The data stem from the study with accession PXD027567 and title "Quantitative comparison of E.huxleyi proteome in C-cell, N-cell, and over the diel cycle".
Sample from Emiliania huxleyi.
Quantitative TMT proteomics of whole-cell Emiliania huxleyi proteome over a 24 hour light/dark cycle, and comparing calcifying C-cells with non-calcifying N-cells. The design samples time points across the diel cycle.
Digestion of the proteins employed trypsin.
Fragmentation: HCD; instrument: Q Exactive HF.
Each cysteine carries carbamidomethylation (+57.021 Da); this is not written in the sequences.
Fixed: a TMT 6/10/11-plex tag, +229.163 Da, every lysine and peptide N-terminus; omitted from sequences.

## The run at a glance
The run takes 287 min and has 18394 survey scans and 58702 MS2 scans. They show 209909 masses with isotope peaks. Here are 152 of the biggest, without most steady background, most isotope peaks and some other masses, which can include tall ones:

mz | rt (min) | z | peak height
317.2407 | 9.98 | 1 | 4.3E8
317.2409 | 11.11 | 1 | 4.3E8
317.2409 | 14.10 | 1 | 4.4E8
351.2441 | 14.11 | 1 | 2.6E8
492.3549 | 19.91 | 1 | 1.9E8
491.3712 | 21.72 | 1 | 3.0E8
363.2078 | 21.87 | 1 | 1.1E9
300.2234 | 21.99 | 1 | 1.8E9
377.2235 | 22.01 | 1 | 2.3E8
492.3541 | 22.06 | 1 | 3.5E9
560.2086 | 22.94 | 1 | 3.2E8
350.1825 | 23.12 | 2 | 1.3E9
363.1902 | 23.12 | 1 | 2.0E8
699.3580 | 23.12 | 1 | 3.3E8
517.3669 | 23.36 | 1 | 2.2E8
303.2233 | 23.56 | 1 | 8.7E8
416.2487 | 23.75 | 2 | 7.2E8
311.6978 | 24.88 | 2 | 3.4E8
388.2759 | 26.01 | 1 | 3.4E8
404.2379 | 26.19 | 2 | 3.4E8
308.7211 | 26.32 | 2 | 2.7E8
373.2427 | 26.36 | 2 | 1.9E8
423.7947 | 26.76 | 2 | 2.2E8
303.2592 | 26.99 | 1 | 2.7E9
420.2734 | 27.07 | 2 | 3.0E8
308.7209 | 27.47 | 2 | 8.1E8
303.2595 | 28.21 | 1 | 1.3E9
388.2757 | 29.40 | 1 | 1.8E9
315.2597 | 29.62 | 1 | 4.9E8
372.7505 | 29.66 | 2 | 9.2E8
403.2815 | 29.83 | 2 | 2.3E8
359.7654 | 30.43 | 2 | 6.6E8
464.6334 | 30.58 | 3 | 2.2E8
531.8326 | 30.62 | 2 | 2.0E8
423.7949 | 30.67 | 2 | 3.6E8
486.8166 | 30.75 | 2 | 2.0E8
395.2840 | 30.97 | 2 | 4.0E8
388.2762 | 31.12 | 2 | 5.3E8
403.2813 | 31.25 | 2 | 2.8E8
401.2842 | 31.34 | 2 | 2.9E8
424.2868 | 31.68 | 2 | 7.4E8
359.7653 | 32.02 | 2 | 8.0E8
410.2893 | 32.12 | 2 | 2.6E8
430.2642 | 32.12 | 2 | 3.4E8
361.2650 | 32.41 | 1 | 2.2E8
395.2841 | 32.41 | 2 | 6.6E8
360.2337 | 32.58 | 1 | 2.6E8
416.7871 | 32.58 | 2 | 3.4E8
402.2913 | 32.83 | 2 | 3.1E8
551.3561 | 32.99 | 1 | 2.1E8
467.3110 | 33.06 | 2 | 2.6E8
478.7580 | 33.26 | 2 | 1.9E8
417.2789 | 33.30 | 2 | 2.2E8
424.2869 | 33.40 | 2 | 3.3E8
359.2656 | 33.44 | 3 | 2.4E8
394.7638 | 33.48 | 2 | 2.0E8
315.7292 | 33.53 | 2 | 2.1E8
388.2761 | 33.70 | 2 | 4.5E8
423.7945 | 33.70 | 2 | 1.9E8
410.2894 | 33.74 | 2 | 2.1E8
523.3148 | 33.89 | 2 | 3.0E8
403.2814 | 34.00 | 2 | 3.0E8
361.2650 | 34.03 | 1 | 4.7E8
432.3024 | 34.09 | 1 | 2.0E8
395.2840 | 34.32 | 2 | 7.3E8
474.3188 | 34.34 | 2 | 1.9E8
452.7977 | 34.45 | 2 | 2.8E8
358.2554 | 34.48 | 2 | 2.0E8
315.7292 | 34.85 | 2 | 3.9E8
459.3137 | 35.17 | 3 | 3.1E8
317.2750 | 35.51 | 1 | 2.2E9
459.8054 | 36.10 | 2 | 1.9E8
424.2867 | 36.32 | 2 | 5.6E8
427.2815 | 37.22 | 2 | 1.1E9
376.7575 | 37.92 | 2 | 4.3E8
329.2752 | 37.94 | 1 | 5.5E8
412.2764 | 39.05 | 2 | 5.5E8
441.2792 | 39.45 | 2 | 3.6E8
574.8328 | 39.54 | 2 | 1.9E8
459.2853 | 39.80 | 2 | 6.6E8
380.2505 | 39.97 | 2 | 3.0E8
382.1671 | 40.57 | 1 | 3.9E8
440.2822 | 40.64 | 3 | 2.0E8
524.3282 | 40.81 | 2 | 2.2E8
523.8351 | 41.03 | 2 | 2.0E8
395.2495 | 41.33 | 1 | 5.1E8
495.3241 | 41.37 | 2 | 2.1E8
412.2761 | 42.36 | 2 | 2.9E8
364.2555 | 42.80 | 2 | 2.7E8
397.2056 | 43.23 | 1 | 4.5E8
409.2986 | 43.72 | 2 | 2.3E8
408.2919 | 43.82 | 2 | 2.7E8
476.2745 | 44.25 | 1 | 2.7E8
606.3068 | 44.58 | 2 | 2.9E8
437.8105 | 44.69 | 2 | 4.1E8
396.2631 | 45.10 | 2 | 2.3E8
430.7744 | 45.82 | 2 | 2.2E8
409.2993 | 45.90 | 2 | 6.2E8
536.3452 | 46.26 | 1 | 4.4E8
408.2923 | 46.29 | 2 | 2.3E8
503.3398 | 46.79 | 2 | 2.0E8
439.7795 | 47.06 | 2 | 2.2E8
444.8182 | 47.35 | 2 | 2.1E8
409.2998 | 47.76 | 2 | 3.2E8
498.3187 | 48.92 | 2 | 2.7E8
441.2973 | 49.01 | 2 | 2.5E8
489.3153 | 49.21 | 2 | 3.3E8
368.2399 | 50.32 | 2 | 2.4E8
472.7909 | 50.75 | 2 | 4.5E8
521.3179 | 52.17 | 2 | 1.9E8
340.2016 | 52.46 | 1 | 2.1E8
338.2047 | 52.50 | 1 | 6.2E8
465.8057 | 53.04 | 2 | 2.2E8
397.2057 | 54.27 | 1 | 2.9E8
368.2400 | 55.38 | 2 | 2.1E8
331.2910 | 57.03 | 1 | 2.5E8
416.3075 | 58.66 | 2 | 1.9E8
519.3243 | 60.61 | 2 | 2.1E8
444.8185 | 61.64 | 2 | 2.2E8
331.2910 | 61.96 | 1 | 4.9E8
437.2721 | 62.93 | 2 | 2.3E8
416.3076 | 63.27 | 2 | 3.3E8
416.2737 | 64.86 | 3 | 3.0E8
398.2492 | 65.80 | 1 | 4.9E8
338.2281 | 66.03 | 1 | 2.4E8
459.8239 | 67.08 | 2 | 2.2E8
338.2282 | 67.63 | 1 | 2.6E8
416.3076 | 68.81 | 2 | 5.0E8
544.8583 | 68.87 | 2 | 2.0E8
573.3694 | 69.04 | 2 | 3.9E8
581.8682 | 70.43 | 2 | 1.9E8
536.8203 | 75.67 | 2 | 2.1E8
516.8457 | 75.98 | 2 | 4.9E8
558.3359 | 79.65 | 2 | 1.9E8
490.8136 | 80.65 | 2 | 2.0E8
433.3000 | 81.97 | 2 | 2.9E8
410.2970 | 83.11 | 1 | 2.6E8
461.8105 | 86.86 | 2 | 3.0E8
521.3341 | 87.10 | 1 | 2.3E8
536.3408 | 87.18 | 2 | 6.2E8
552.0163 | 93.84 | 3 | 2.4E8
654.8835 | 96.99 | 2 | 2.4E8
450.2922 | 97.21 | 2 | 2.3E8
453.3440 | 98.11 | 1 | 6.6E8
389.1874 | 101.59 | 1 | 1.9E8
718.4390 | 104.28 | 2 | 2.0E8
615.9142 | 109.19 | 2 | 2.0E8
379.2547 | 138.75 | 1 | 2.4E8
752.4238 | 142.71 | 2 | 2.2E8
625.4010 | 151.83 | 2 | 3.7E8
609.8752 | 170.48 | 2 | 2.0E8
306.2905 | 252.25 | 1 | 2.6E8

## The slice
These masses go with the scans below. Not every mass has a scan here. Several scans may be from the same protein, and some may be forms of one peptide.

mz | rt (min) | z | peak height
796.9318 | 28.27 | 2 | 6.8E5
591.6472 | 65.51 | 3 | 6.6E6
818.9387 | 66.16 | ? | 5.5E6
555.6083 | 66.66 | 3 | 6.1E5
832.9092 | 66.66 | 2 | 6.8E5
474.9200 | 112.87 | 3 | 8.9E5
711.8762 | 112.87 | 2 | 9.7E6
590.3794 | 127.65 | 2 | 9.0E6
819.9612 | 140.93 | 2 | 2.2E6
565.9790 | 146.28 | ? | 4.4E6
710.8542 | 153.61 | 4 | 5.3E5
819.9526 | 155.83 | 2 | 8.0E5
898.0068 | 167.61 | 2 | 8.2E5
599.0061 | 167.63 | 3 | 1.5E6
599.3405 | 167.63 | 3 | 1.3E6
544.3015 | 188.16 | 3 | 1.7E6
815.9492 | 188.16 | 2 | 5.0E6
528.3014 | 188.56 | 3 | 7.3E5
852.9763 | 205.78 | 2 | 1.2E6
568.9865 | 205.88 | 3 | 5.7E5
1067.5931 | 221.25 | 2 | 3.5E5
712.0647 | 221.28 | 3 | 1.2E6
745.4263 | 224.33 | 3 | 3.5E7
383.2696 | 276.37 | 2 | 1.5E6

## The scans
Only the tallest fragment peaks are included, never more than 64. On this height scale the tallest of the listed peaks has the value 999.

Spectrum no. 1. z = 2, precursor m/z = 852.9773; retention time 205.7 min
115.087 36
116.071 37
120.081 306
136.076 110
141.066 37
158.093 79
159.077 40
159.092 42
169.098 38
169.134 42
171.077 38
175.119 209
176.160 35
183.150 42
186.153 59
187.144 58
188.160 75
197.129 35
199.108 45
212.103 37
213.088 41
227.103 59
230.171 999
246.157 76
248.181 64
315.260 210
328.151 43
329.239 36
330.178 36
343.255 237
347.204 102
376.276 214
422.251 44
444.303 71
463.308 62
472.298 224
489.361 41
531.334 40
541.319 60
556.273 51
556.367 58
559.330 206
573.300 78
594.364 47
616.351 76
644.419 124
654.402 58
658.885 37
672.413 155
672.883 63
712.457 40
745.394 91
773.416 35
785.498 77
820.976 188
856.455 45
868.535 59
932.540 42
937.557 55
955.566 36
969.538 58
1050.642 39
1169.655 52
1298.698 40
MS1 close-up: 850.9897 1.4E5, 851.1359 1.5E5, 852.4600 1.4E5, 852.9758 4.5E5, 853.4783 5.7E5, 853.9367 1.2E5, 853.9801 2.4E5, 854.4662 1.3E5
Assigned peaks: y(1)-NH3 (158.093), y(1) (175.119), cleaved tag (230.171), y(2) (246.157), a(1) (315.260), int PET (328.151), y(3)-NH3 (330.178), b(1) (343.255), y(3) (347.204), a(2) (444.303), b(2) (472.298), a(3) (531.334), b(3)-H2O (541.319), y(5)-NH3 (556.273), b(3) (559.330), y(5) (573.300), a(4) (644.419), b(4)-H2O (654.402), b(4) (672.413), y(7) (773.416), b(5) (785.498), parent-CH4SO++ (820.976), y(8)-CH4SO (856.455), b(6)-CH4SO (868.535), b(6) (932.540), b(7)-CH4SO (955.566), y(9)-CH4SO (969.538), y(11)-CH4SO (1169.655), y(12)-CH4SO (1298.698)
What it could be: {"IESILM[Oxidation]SLPETAR": 0.99}

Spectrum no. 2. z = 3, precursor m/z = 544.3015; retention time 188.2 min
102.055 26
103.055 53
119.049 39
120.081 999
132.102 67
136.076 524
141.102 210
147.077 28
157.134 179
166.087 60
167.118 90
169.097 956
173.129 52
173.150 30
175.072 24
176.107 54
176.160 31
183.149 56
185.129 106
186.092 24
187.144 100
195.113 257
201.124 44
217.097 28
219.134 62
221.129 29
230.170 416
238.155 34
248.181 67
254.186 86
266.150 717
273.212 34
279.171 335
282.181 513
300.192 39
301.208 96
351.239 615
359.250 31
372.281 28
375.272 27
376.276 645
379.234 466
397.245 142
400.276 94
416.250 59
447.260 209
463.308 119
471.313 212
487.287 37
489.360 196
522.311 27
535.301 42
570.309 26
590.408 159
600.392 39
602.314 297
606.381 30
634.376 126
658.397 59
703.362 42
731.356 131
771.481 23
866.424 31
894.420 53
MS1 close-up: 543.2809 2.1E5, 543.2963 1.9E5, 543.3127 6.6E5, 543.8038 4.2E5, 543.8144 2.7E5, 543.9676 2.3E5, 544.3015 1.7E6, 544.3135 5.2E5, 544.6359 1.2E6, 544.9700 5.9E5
Assigned peaks: E immonium (102.055), F immonium (120.081), Y immonium (136.076), cleaved tag (230.170), y(1)-NH3 (359.250), y(1) (376.276), b(1) (416.250), b(2) (487.287), y(2) (489.360), y(3) (590.408), b(3) (602.314), a(4) (703.362), b(4) (731.356), a(5) (866.424), b(5) (894.420)
What it could be: {"WADEYFTIK": 0.99}

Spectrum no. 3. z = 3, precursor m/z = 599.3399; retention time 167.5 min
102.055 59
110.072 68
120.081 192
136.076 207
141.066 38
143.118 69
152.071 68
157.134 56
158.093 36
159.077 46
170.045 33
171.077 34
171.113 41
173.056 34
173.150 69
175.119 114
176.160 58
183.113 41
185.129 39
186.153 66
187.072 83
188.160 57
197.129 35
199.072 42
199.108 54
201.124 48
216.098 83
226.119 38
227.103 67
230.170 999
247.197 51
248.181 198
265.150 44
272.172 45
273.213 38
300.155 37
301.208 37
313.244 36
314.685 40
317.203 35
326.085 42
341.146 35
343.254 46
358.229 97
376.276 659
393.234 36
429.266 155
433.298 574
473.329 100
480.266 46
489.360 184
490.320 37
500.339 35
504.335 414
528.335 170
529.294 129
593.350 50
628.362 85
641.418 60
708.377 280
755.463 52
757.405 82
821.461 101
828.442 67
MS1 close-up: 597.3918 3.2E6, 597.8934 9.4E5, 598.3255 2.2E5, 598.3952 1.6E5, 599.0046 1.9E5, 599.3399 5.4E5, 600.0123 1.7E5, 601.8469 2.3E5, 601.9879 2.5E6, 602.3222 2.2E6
Assigned peaks: Y immonium (136.076), cleaved tag (230.170), int DLA (300.155), y(1) (376.276), b(1) (393.234), y(2) (433.298), b(2) (480.266), y(3) (504.335), b(3) (593.350), b(4) (708.377), b(5) (821.461)
What it could be: {"YSLDLADGGGLAGK picked at isotope +1": 0.99}

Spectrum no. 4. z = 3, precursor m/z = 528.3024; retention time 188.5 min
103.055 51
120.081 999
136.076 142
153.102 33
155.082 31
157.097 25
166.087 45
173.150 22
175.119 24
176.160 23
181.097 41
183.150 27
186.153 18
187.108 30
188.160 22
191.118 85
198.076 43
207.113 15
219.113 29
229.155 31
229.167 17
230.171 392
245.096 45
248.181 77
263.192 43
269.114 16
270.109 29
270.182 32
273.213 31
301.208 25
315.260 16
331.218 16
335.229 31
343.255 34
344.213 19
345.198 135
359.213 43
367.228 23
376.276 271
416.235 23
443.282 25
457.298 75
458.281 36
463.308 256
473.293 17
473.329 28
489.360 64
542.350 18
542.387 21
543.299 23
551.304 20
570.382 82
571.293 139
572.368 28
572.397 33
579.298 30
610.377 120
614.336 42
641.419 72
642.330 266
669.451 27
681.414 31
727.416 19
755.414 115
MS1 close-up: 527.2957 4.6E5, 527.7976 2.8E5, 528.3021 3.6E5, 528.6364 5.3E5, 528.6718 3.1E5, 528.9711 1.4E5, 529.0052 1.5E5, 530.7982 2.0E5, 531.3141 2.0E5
Assigned peaks: F immonium (120.081), int FA-CO (191.118), int FA (219.113), cleaved tag (230.171), b(1) (345.198), y(1) (376.276), y(2) (463.308), a(3) (543.299), b(3) (571.293), y(3) (610.377), a(4) (614.336), b(4) (642.330), y(4) (681.414), a(5) (727.416), b(5) (755.414)
What it could be: {"DPEAIFAFSK": 0.99}

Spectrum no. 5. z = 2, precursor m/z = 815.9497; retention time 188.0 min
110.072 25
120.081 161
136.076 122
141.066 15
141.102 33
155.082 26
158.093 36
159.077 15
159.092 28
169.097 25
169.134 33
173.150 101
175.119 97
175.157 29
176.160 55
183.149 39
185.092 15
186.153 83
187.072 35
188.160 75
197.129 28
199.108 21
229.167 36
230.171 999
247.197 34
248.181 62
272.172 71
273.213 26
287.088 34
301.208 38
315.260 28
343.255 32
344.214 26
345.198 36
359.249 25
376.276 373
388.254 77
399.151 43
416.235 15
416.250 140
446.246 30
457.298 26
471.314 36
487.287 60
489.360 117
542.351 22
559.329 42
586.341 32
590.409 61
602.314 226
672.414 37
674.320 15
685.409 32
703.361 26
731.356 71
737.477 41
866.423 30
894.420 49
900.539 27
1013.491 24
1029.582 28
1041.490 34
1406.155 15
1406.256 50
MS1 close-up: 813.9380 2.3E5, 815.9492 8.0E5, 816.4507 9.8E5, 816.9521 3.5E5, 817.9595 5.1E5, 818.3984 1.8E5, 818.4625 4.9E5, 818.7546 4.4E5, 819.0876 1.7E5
The same neutral mass as scan 2, in a different charge state and at about the same time. Recurring here: that scan's b(1), b(2), b(3), b(4), b(5), y(1), y(2) and y(3).
Assigned peaks: F immonium (120.081), Y immonium (136.076), W immonium (159.092), cleaved tag (230.171), y(1)-NH3 (359.249), y(1) (376.276), a(1) (388.254), b(1) (416.250), b(2) (487.287), y(2) (489.360), y(3) (590.409), b(3) (602.314), a(4) (703.361), b(4) (731.356), y(4) (737.477), a(5) (866.423), b(5) (894.420), y(5) (900.539), a(6) (1013.491), y(6) (1029.582), b(6) (1041.490)
What it could be: {"WADEYFTIK": 0.99}

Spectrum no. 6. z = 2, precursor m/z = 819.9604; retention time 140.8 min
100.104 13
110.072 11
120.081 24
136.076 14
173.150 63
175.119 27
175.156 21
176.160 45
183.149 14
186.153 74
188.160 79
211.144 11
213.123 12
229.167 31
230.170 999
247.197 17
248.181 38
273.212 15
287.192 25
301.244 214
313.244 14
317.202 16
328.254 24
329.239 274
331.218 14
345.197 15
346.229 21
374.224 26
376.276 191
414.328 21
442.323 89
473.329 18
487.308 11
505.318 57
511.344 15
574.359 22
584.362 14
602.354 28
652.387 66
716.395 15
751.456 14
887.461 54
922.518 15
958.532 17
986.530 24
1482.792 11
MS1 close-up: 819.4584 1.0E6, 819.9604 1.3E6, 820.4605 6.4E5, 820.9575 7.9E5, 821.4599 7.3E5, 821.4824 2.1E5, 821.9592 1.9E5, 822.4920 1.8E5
Assigned peaks: F immonium (120.081), cleaved tag (230.170), a(1) (301.244), b(1) (329.239), y(1) (376.276), a(2) (414.328), b(2) (442.323), y(2)-H2O (487.308), y(2) (505.318), a(3) (574.359), b(3) (602.354), y(3) (652.387), b(4) (716.395), y(4) (751.456), b(6) (887.461), y(6) (922.518), a(7) (958.532), b(7) (986.530)
What it could be: {"VLCNGNVFEK picked at isotope +1": 0.99}

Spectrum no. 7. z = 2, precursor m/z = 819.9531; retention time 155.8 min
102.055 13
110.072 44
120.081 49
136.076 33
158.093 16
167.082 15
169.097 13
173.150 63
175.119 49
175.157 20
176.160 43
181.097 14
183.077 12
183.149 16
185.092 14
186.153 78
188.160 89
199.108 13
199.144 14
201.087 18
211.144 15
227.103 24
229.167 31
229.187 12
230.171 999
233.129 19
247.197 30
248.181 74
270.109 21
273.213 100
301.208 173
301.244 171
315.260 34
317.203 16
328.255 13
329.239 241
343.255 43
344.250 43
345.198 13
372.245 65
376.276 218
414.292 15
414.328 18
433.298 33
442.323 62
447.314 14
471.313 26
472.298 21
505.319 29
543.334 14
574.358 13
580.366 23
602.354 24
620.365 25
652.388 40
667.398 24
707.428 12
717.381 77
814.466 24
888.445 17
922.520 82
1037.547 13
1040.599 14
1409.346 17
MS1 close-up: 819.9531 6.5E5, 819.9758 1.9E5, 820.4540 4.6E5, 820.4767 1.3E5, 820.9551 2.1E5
Assigned peaks: E immonium (102.055), F immonium (120.081), cleaved tag (230.171), a(1) (301.244), b(1) (329.239), y(1) (376.276), a(2) (414.328), b(2) (442.323), y(2) (505.319), a(3) (574.358), b(3) (602.354), y(3) (652.388), b(4) (717.381), b(6) (888.445), y(6) (922.520), y(7) (1037.547)
What it could be: {"VLCN[Deamidated]GNVFEK": 0.99}

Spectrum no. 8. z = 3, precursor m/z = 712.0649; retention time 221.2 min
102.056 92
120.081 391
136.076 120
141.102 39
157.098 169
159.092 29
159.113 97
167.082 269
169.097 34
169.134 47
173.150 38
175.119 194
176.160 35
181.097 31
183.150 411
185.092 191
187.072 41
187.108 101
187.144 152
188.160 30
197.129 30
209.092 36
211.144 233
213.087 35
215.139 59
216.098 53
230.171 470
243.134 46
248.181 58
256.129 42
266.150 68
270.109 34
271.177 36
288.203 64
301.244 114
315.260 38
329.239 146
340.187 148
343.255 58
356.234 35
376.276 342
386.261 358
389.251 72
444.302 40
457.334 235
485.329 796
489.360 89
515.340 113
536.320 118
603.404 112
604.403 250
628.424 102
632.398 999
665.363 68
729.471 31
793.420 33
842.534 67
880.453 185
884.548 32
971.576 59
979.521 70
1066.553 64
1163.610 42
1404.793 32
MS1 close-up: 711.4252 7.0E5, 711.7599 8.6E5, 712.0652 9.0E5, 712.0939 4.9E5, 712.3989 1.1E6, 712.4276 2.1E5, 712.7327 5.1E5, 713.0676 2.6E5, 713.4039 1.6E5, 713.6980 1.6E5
Assigned peaks: E immonium (102.056), F immonium (120.081), int GV (157.098), int SV-CO (159.113), int PS-H2O (167.082), int SV-H2O (169.097), y(1) (175.119), int PL-CO (183.150), int PS (185.092), int SV (187.108), int TL-CO (187.144), int TL-H2O (197.129), int PL (211.144), int TL (215.139), int SQ (216.098), cleaved tag (230.171), int LE (243.134), y(2)-NH3 (271.177), y(2) (288.203), a(1) (301.244), b(1) (329.239), int PLE (340.187), b(2) (386.261), y(3) (389.251), a(3) (457.334), b(3) (485.329), y(4) (536.320), a(4) (604.403), b(4) (632.398), y(5) (665.363), y(6) (793.420), b(6) (842.534), y(7) (880.453), b(7) (971.576), y(8) (979.521), y(9) (1066.553), y(10) (1163.610)
What it could be: {"VGVFPLEPSVSQEFTLR": 0.99}
Probable second peptide in the scan: LTALTATLDGETINLK (3+), giving y(1) (376.276), b(2) (444.302), y(2) (489.360), b(3) (515.340), y(3) (603.404), b(4) (628.424), b(5) (729.471)

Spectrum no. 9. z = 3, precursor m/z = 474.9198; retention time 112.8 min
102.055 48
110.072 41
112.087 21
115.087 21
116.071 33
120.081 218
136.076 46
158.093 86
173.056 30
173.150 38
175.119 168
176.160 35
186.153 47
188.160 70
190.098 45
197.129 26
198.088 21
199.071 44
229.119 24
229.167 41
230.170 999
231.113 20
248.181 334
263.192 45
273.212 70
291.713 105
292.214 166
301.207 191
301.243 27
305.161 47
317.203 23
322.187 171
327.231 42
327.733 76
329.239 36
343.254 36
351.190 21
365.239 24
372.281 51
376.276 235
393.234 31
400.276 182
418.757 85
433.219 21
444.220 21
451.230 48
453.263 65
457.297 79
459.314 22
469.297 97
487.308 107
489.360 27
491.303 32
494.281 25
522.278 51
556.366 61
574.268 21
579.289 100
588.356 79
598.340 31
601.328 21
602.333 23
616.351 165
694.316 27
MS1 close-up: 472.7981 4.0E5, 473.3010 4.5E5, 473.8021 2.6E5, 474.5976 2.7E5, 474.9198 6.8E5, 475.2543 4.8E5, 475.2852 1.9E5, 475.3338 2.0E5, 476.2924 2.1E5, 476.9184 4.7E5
Assigned peaks: E immonium (102.055), R-NH3 immonium (112.087), F immonium (120.081), y(1)-NH3 (158.093), y(1) (175.119), cleaved tag (230.170), a(1) (273.212), b(1) (301.207), y(2)-NH3 (305.161), y(2) (322.187), a(2) (372.281), b(2) (400.276), y(3)-H2O (433.219), y(3) (451.230), a(3) (459.314), b(3)-H2O (469.297), b(3) (487.308), y(5) (579.289), a(4) (588.356), b(4)-H2O (598.340), b(4) (616.351), y(6) (694.316)
What it could be: {"AVSELDGAEFR": 0.99}

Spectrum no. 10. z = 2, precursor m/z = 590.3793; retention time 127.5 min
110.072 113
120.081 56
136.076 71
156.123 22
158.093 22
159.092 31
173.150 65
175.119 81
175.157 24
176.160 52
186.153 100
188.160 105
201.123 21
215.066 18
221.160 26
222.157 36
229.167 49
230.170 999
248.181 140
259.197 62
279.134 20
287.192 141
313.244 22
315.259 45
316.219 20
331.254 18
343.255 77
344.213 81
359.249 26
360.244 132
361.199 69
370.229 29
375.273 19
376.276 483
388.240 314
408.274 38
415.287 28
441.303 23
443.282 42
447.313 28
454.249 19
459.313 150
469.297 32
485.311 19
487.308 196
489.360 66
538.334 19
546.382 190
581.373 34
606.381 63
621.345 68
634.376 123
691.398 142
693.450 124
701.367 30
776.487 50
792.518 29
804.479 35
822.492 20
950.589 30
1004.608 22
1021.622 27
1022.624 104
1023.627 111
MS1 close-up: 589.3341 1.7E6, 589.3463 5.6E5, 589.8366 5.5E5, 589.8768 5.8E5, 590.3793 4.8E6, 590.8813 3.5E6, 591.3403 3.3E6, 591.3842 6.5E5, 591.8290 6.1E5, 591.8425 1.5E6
Assigned peaks: F immonium (120.081), int TV (201.123), cleaved tag (230.170), a(1) (259.197), b(1) (287.192), y(1)-NH3 (359.249), a(2) (360.244), b(2)-H2O (370.229), y(1) (376.276), b(2) (388.240), a(3) (459.313), b(3)-H2O (469.297), b(3) (487.308), y(2) (489.360), y(3) (546.382), parent-H2O++ (581.373), a(4) (606.381), b(4) (634.376), b(5) (691.398), y(4) (693.450), a(6) (776.487), y(5) (792.518), b(6) (804.479)
What it could be: {"GTVFGLK": 0.95}

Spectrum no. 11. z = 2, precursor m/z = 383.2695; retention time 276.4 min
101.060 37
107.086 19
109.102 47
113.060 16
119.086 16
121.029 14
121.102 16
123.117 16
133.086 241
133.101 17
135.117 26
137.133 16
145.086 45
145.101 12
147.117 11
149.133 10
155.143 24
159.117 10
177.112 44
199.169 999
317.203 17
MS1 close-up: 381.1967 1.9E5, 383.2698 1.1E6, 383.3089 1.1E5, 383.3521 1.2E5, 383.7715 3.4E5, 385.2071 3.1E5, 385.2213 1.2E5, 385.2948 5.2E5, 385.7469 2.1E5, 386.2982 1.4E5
Assigned peaks: no assignments
What it could be: none found

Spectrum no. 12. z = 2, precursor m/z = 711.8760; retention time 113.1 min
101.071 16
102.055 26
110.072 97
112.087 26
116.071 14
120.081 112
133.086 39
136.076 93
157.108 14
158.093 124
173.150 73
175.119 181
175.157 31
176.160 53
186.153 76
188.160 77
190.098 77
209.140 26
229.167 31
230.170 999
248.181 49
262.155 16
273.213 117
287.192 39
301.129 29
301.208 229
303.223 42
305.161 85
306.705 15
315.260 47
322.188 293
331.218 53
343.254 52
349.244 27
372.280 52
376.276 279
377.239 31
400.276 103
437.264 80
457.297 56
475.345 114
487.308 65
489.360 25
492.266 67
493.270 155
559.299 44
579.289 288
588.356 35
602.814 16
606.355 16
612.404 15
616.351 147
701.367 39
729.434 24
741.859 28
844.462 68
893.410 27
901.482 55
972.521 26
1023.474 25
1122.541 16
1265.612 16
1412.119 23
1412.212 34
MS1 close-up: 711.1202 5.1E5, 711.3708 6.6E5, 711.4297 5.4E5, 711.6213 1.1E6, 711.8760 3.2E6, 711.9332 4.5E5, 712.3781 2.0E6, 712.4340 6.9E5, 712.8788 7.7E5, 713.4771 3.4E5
The same neutral mass as scan 9, at another charge and at about the same time. Recurring here: scan 9's b(1), b(2), b(3), b(4), y(1), y(2) and y(5).
Assigned peaks: E immonium (102.055), R-NH3 immonium (112.087), F immonium (120.081), y(1)-H2O (157.108), y(1)-NH3 (158.093), y(1) (175.119), cleaved tag (230.170), a(1) (273.213), b(1) (301.208), y(2)-NH3 (305.161), y(2) (322.188), a(2) (372.280), b(2) (400.276), b(3) (487.308), y(5) (579.289), a(4) (588.356), b(4) (616.351), b(5) (729.434), b(6) (844.462), b(7) (901.482), b(8) (972.521), y(9) (1023.474), y(10) (1122.541)
What it could be: {"AVSELDGAEFR": 0.99}

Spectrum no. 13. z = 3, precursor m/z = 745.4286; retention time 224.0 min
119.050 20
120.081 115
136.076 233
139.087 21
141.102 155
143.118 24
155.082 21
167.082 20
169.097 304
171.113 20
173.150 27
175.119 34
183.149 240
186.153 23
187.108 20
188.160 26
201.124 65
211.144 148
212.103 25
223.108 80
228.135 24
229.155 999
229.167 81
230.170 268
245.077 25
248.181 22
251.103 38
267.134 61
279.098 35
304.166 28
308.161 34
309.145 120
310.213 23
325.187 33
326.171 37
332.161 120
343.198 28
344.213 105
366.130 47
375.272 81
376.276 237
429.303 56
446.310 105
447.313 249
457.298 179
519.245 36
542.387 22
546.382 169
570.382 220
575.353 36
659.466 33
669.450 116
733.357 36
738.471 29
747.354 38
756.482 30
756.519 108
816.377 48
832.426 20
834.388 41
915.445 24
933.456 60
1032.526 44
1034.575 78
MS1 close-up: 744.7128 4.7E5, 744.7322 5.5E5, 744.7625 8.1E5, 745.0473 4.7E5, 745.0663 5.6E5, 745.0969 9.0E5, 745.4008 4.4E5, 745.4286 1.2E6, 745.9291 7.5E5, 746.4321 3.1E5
Assigned peaks: Y immonium (136.076), cleaved tag (230.170), int PLV (310.213), int PAY (332.161), y(1) (376.276), y(2)-H2O (429.303), y(2) (447.313), b(2) (519.245), y(3) (546.382), y(4) (659.466), b(4) (747.354), y(5) (756.519), b(5)-H2O (816.377), b(5) (834.388), b(6)-H2O (915.445), b(6) (933.456), b(7) (1032.526)
What it could be: {"ECLDSVVPAYLPLVAK picked at isotope +2": 0.90}

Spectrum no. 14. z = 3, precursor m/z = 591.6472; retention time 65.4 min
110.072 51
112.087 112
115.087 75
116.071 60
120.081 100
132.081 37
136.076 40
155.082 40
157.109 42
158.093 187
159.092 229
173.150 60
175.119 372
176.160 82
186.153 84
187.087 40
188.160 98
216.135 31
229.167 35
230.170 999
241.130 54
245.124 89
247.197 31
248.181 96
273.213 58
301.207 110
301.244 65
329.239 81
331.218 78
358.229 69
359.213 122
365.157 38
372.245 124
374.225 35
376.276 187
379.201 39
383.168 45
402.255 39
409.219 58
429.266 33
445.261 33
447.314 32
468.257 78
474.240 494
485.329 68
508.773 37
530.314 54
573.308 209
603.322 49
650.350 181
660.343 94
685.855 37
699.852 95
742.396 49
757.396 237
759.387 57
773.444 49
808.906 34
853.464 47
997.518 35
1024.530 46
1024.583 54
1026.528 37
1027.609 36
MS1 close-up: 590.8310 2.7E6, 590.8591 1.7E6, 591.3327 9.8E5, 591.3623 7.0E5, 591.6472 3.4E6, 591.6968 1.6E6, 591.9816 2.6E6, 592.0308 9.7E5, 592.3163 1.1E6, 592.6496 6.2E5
Assigned peaks: R-NH3 immonium (112.087), int PG (155.082), y(1)-H2O (157.109), y(1)-NH3 (158.093), W immonium (159.092), y(1) (175.119), cleaved tag (230.170), y(2)-NH3 (245.124), a(1) (331.218), b(1) (359.213), y(9)++ (379.201), int PGGGGG (383.168), b(2) (474.240), b(6)++ (508.773), b(3) (573.308), y(7) (603.322), y(13)++ (650.350), y(8) (660.343), b(12)++ (699.852), y(9) (757.396), b(4) (759.387), y(11)-NH3 (997.518)
What it could be: {"EDVWTRPGGGGGISR": 0.99}

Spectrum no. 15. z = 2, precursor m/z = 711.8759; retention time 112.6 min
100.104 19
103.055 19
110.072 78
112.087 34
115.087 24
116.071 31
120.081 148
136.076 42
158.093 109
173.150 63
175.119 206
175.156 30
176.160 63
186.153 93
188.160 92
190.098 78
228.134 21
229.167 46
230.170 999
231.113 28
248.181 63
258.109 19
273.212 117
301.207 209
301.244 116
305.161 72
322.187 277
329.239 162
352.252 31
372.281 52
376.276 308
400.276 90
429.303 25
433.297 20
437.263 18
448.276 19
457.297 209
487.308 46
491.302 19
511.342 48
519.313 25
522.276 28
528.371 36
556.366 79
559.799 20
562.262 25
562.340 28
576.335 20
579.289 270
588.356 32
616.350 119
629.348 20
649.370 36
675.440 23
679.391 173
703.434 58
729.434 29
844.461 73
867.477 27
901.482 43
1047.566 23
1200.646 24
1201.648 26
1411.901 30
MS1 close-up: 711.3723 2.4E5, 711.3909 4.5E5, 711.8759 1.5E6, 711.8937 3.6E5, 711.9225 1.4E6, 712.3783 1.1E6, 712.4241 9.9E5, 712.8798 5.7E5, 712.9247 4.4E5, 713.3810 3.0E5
Same precursor as scan 12. Recurring here: that scan's b(3), b(4), b(5), b(6), b(7), y(1), y(2) and y(5).
Assigned peaks: R-NH3 immonium (112.087), F immonium (120.081), y(1)-NH3 (158.093), y(1) (175.119), cleaved tag (230.170), int GAE (258.109), a(1) (273.212), b(1) (301.207), y(2)-NH3 (305.161), y(2) (322.187), a(2) (372.281), b(2) (400.276), b(3) (487.308), y(5)-NH3 (562.262), y(5) (579.289), a(4) (588.356), b(4) (616.350), b(5) (729.434), b(6) (844.461), b(7) (901.482)
What it could be: {"AVSELDGAEFR": 0.99}
Probable second peptide in the scan: VQVFASADK (2+), giving y(1) (376.276), b(2) (457.297), y(2) (491.302), b(3) (556.366), y(3) (562.340), y(4) (649.370), b(4) (703.434), y(6) (867.477), b(8) (1047.566)

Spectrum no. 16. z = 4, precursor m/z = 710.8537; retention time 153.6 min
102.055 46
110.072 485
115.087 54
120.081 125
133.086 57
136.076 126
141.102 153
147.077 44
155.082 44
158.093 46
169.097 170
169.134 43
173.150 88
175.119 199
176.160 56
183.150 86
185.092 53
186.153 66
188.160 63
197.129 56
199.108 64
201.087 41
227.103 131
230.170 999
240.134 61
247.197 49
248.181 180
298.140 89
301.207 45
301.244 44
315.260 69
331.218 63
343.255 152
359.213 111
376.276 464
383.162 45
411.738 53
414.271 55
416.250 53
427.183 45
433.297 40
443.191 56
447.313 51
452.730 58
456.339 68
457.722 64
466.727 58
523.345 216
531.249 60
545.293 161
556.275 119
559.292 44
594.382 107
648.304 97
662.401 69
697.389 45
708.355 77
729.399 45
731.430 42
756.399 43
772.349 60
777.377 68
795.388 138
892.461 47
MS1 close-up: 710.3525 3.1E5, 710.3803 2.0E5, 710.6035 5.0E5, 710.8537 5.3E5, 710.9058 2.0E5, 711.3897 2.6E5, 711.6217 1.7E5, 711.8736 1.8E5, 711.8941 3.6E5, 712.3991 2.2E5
Assigned peaks: E immonium (102.055), H immonium (110.072), F immonium (120.081), Y immonium (136.076), cleaved tag (230.170), int PAA (240.134), int EPA (298.140), y(1) (376.276), b(1) (416.250), int PEAE (427.183), b(5)-H2O++ (457.722), b(5)++ (466.727), y(2) (523.345), b(6)++ (531.249), b(2) (545.293), y(3) (594.382), b(3) (708.355), b(4)-H2O (777.377), b(4) (795.388)
What it could be: {"WEYSHEPAAGSPEAEIM[Oxidation]DAFK picked at isotope +1": 0.85}

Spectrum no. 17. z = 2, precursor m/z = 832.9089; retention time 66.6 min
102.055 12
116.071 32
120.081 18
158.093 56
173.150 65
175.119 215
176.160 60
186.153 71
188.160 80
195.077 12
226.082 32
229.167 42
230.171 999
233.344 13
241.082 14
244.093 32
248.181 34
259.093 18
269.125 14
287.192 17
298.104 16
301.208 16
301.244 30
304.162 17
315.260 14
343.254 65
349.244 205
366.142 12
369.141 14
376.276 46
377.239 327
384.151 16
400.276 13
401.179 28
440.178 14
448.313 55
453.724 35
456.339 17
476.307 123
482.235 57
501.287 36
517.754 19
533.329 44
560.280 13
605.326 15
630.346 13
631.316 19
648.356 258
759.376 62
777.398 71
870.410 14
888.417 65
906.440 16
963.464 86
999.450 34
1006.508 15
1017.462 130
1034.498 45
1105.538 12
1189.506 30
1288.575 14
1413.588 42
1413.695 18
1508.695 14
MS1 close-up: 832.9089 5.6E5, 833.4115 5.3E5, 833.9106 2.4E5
Assigned peaks: E immonium (102.055), F immonium (120.081), y(1)-NH3 (158.093), y(1) (175.119), int NE-H2O (226.082), cleaved tag (230.171), int EE-H2O (241.082), int NE (244.093), int EE (259.093), y(2) (304.162), a(1) (349.244), b(1) (377.239), y(3)-NH3 (401.179), a(2) (448.313), b(2) (476.307), b(3) (533.329), y(5) (560.280), b(4)-H2O (630.346), y(6) (631.316), b(4) (648.356), y(8) (759.376), b(5) (777.398), y(9)-H2O (870.410), y(9) (888.417), b(6) (906.440), b(7) (963.464), y(10)-H2O (999.450), a(8) (1006.508), y(10) (1017.462), b(8) (1034.498), b(9) (1105.538), y(12) (1189.506), y(13) (1288.575)
What it could be: {"FVGDEEGAAAANER": 0.99}

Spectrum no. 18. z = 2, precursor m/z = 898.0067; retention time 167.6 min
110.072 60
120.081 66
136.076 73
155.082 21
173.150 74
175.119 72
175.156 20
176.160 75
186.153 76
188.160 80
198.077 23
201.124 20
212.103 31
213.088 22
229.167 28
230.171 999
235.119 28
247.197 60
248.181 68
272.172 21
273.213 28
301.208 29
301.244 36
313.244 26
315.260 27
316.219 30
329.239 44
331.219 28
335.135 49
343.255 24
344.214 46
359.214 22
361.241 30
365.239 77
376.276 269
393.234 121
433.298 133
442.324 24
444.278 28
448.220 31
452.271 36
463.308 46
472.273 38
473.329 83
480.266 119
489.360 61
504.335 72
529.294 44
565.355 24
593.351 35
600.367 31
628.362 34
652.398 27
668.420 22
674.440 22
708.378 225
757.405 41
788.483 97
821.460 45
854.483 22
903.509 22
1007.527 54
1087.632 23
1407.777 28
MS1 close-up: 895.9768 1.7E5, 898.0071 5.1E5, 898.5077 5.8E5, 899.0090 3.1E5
Assigned peaks: Y immonium (136.076), cleaved tag (230.171), a(1) (365.239), y(1) (376.276), b(1) (393.234), y(2) (433.298), a(2) (452.271), b(2) (480.266), y(3) (504.335), a(3) (565.355), b(3) (593.351), y(5) (674.440), b(4) (708.378), y(7) (788.483), b(5) (821.460), y(8) (903.509), b(7) (1007.527), y(10) (1087.632)
What it could be: {"YSLDLADGGGLAGK": 0.99}

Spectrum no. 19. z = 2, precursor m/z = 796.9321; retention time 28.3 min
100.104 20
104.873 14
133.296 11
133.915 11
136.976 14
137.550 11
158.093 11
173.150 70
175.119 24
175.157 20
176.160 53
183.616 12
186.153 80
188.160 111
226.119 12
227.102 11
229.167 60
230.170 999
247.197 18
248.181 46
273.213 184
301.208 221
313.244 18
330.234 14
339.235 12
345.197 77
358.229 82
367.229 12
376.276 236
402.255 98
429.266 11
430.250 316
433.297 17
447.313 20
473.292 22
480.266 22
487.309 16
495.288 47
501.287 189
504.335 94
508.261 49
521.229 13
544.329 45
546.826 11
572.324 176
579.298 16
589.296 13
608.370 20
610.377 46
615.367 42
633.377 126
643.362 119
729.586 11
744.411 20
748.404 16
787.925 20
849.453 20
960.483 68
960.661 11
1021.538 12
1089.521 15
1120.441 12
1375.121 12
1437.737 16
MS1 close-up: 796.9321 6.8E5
Assigned peaks: cleaved tag (230.170), a(1) (273.213), b(1) (301.208), y(1) (376.276), a(2) (402.255), b(2) (430.250), a(3) (473.292), y(2)-NH3 (487.309), b(3) (501.287), y(2) (504.335), a(4) (544.329), b(4) (572.324), y(3)-H2O (615.367), y(3) (633.377), b(5) (643.362), b(6) (744.411), y(4) (748.404), parent-H2O++ (787.925), y(5) (849.453), b(8) (960.483), y(7) (1021.538), b(9) (1089.521)
What it could be: {"AEAAATTDEQK": 0.99}

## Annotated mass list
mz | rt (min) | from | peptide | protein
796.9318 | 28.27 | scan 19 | AEAAATTDEQK | CPO
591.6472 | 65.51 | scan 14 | EDVWTRPGGGGGISR | CPO
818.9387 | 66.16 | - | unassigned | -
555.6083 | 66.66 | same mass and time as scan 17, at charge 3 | FVGDEEGAAAANER | J domain-containing protein (A0A7S3W8R1)
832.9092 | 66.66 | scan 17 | FVGDEEGAAAANER | J domain-containing protein (A0A7S3W8R1)
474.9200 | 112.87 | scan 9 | AVSELDGAEFR | CPO
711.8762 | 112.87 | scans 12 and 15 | AVSELDGAEFR | CPO
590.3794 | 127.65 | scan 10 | GTVFGLK | CPO
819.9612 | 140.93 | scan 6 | VLCNGNVFEK picked at isotope +1 | CPO
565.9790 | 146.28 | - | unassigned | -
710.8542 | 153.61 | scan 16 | WEYSHEPAAGSPEAEIM[Oxidation]DAFK picked at isotope +1 | CPO
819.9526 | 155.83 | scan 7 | VLCN[Deamidated]GNVFEK | CPO
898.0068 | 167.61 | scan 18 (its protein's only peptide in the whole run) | YSLDLADGGGLAGK | DOMON domain-containing protein (A0A6V2ZJU0) (rests on one peptide)
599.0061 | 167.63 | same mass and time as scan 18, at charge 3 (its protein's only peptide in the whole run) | YSLDLADGGGLAGK | DOMON domain-containing protein (A0A6V2ZJU0) (rests on one peptide)
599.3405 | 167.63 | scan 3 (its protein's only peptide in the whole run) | YSLDLADGGGLAGK picked at isotope +1 | DOMON domain-containing protein (A0A6V2ZJU0) (rests on one peptide)
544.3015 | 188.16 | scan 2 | WADEYFTIK | CPO
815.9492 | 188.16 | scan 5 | WADEYFTIK | CPO
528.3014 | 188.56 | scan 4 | DPEAIFAFSK | CPO
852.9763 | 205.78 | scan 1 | IESILM[Oxidation]SLPETAR | CPO
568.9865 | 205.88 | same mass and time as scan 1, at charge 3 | IESILM[Oxidation]SLPETAR | CPO
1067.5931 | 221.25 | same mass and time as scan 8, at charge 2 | VGVFPLEPSVSQEFTLR | J domain-containing protein (A0A7S3W8R1)
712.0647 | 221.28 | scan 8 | VGVFPLEPSVSQEFTLR | J domain-containing protein (A0A7S3W8R1)
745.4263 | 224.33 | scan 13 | ECLDSVVPAYLPLVAK picked at isotope +2 | CPO
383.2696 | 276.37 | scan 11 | unassigned | -

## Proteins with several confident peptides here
- Scans 1, 2, 4, 5, 6, 7, 9, 10, 12, 13, 14, 15, 16 and 19: 10 peptides of coproporphyrinogen oxidase (CPO, R1BIJ4). These scans cover residues 36-46, 96-131, 246-254, 274-299, 330-336 and 341-374 of its 381 residues.
- Scans 8 and 17: 2 peptides of J domain-containing protein (EHUX00137_LOCUS11955, A0A7S3W8R1). These scans cover residues 261-274 and 337-353 of its 359 residues.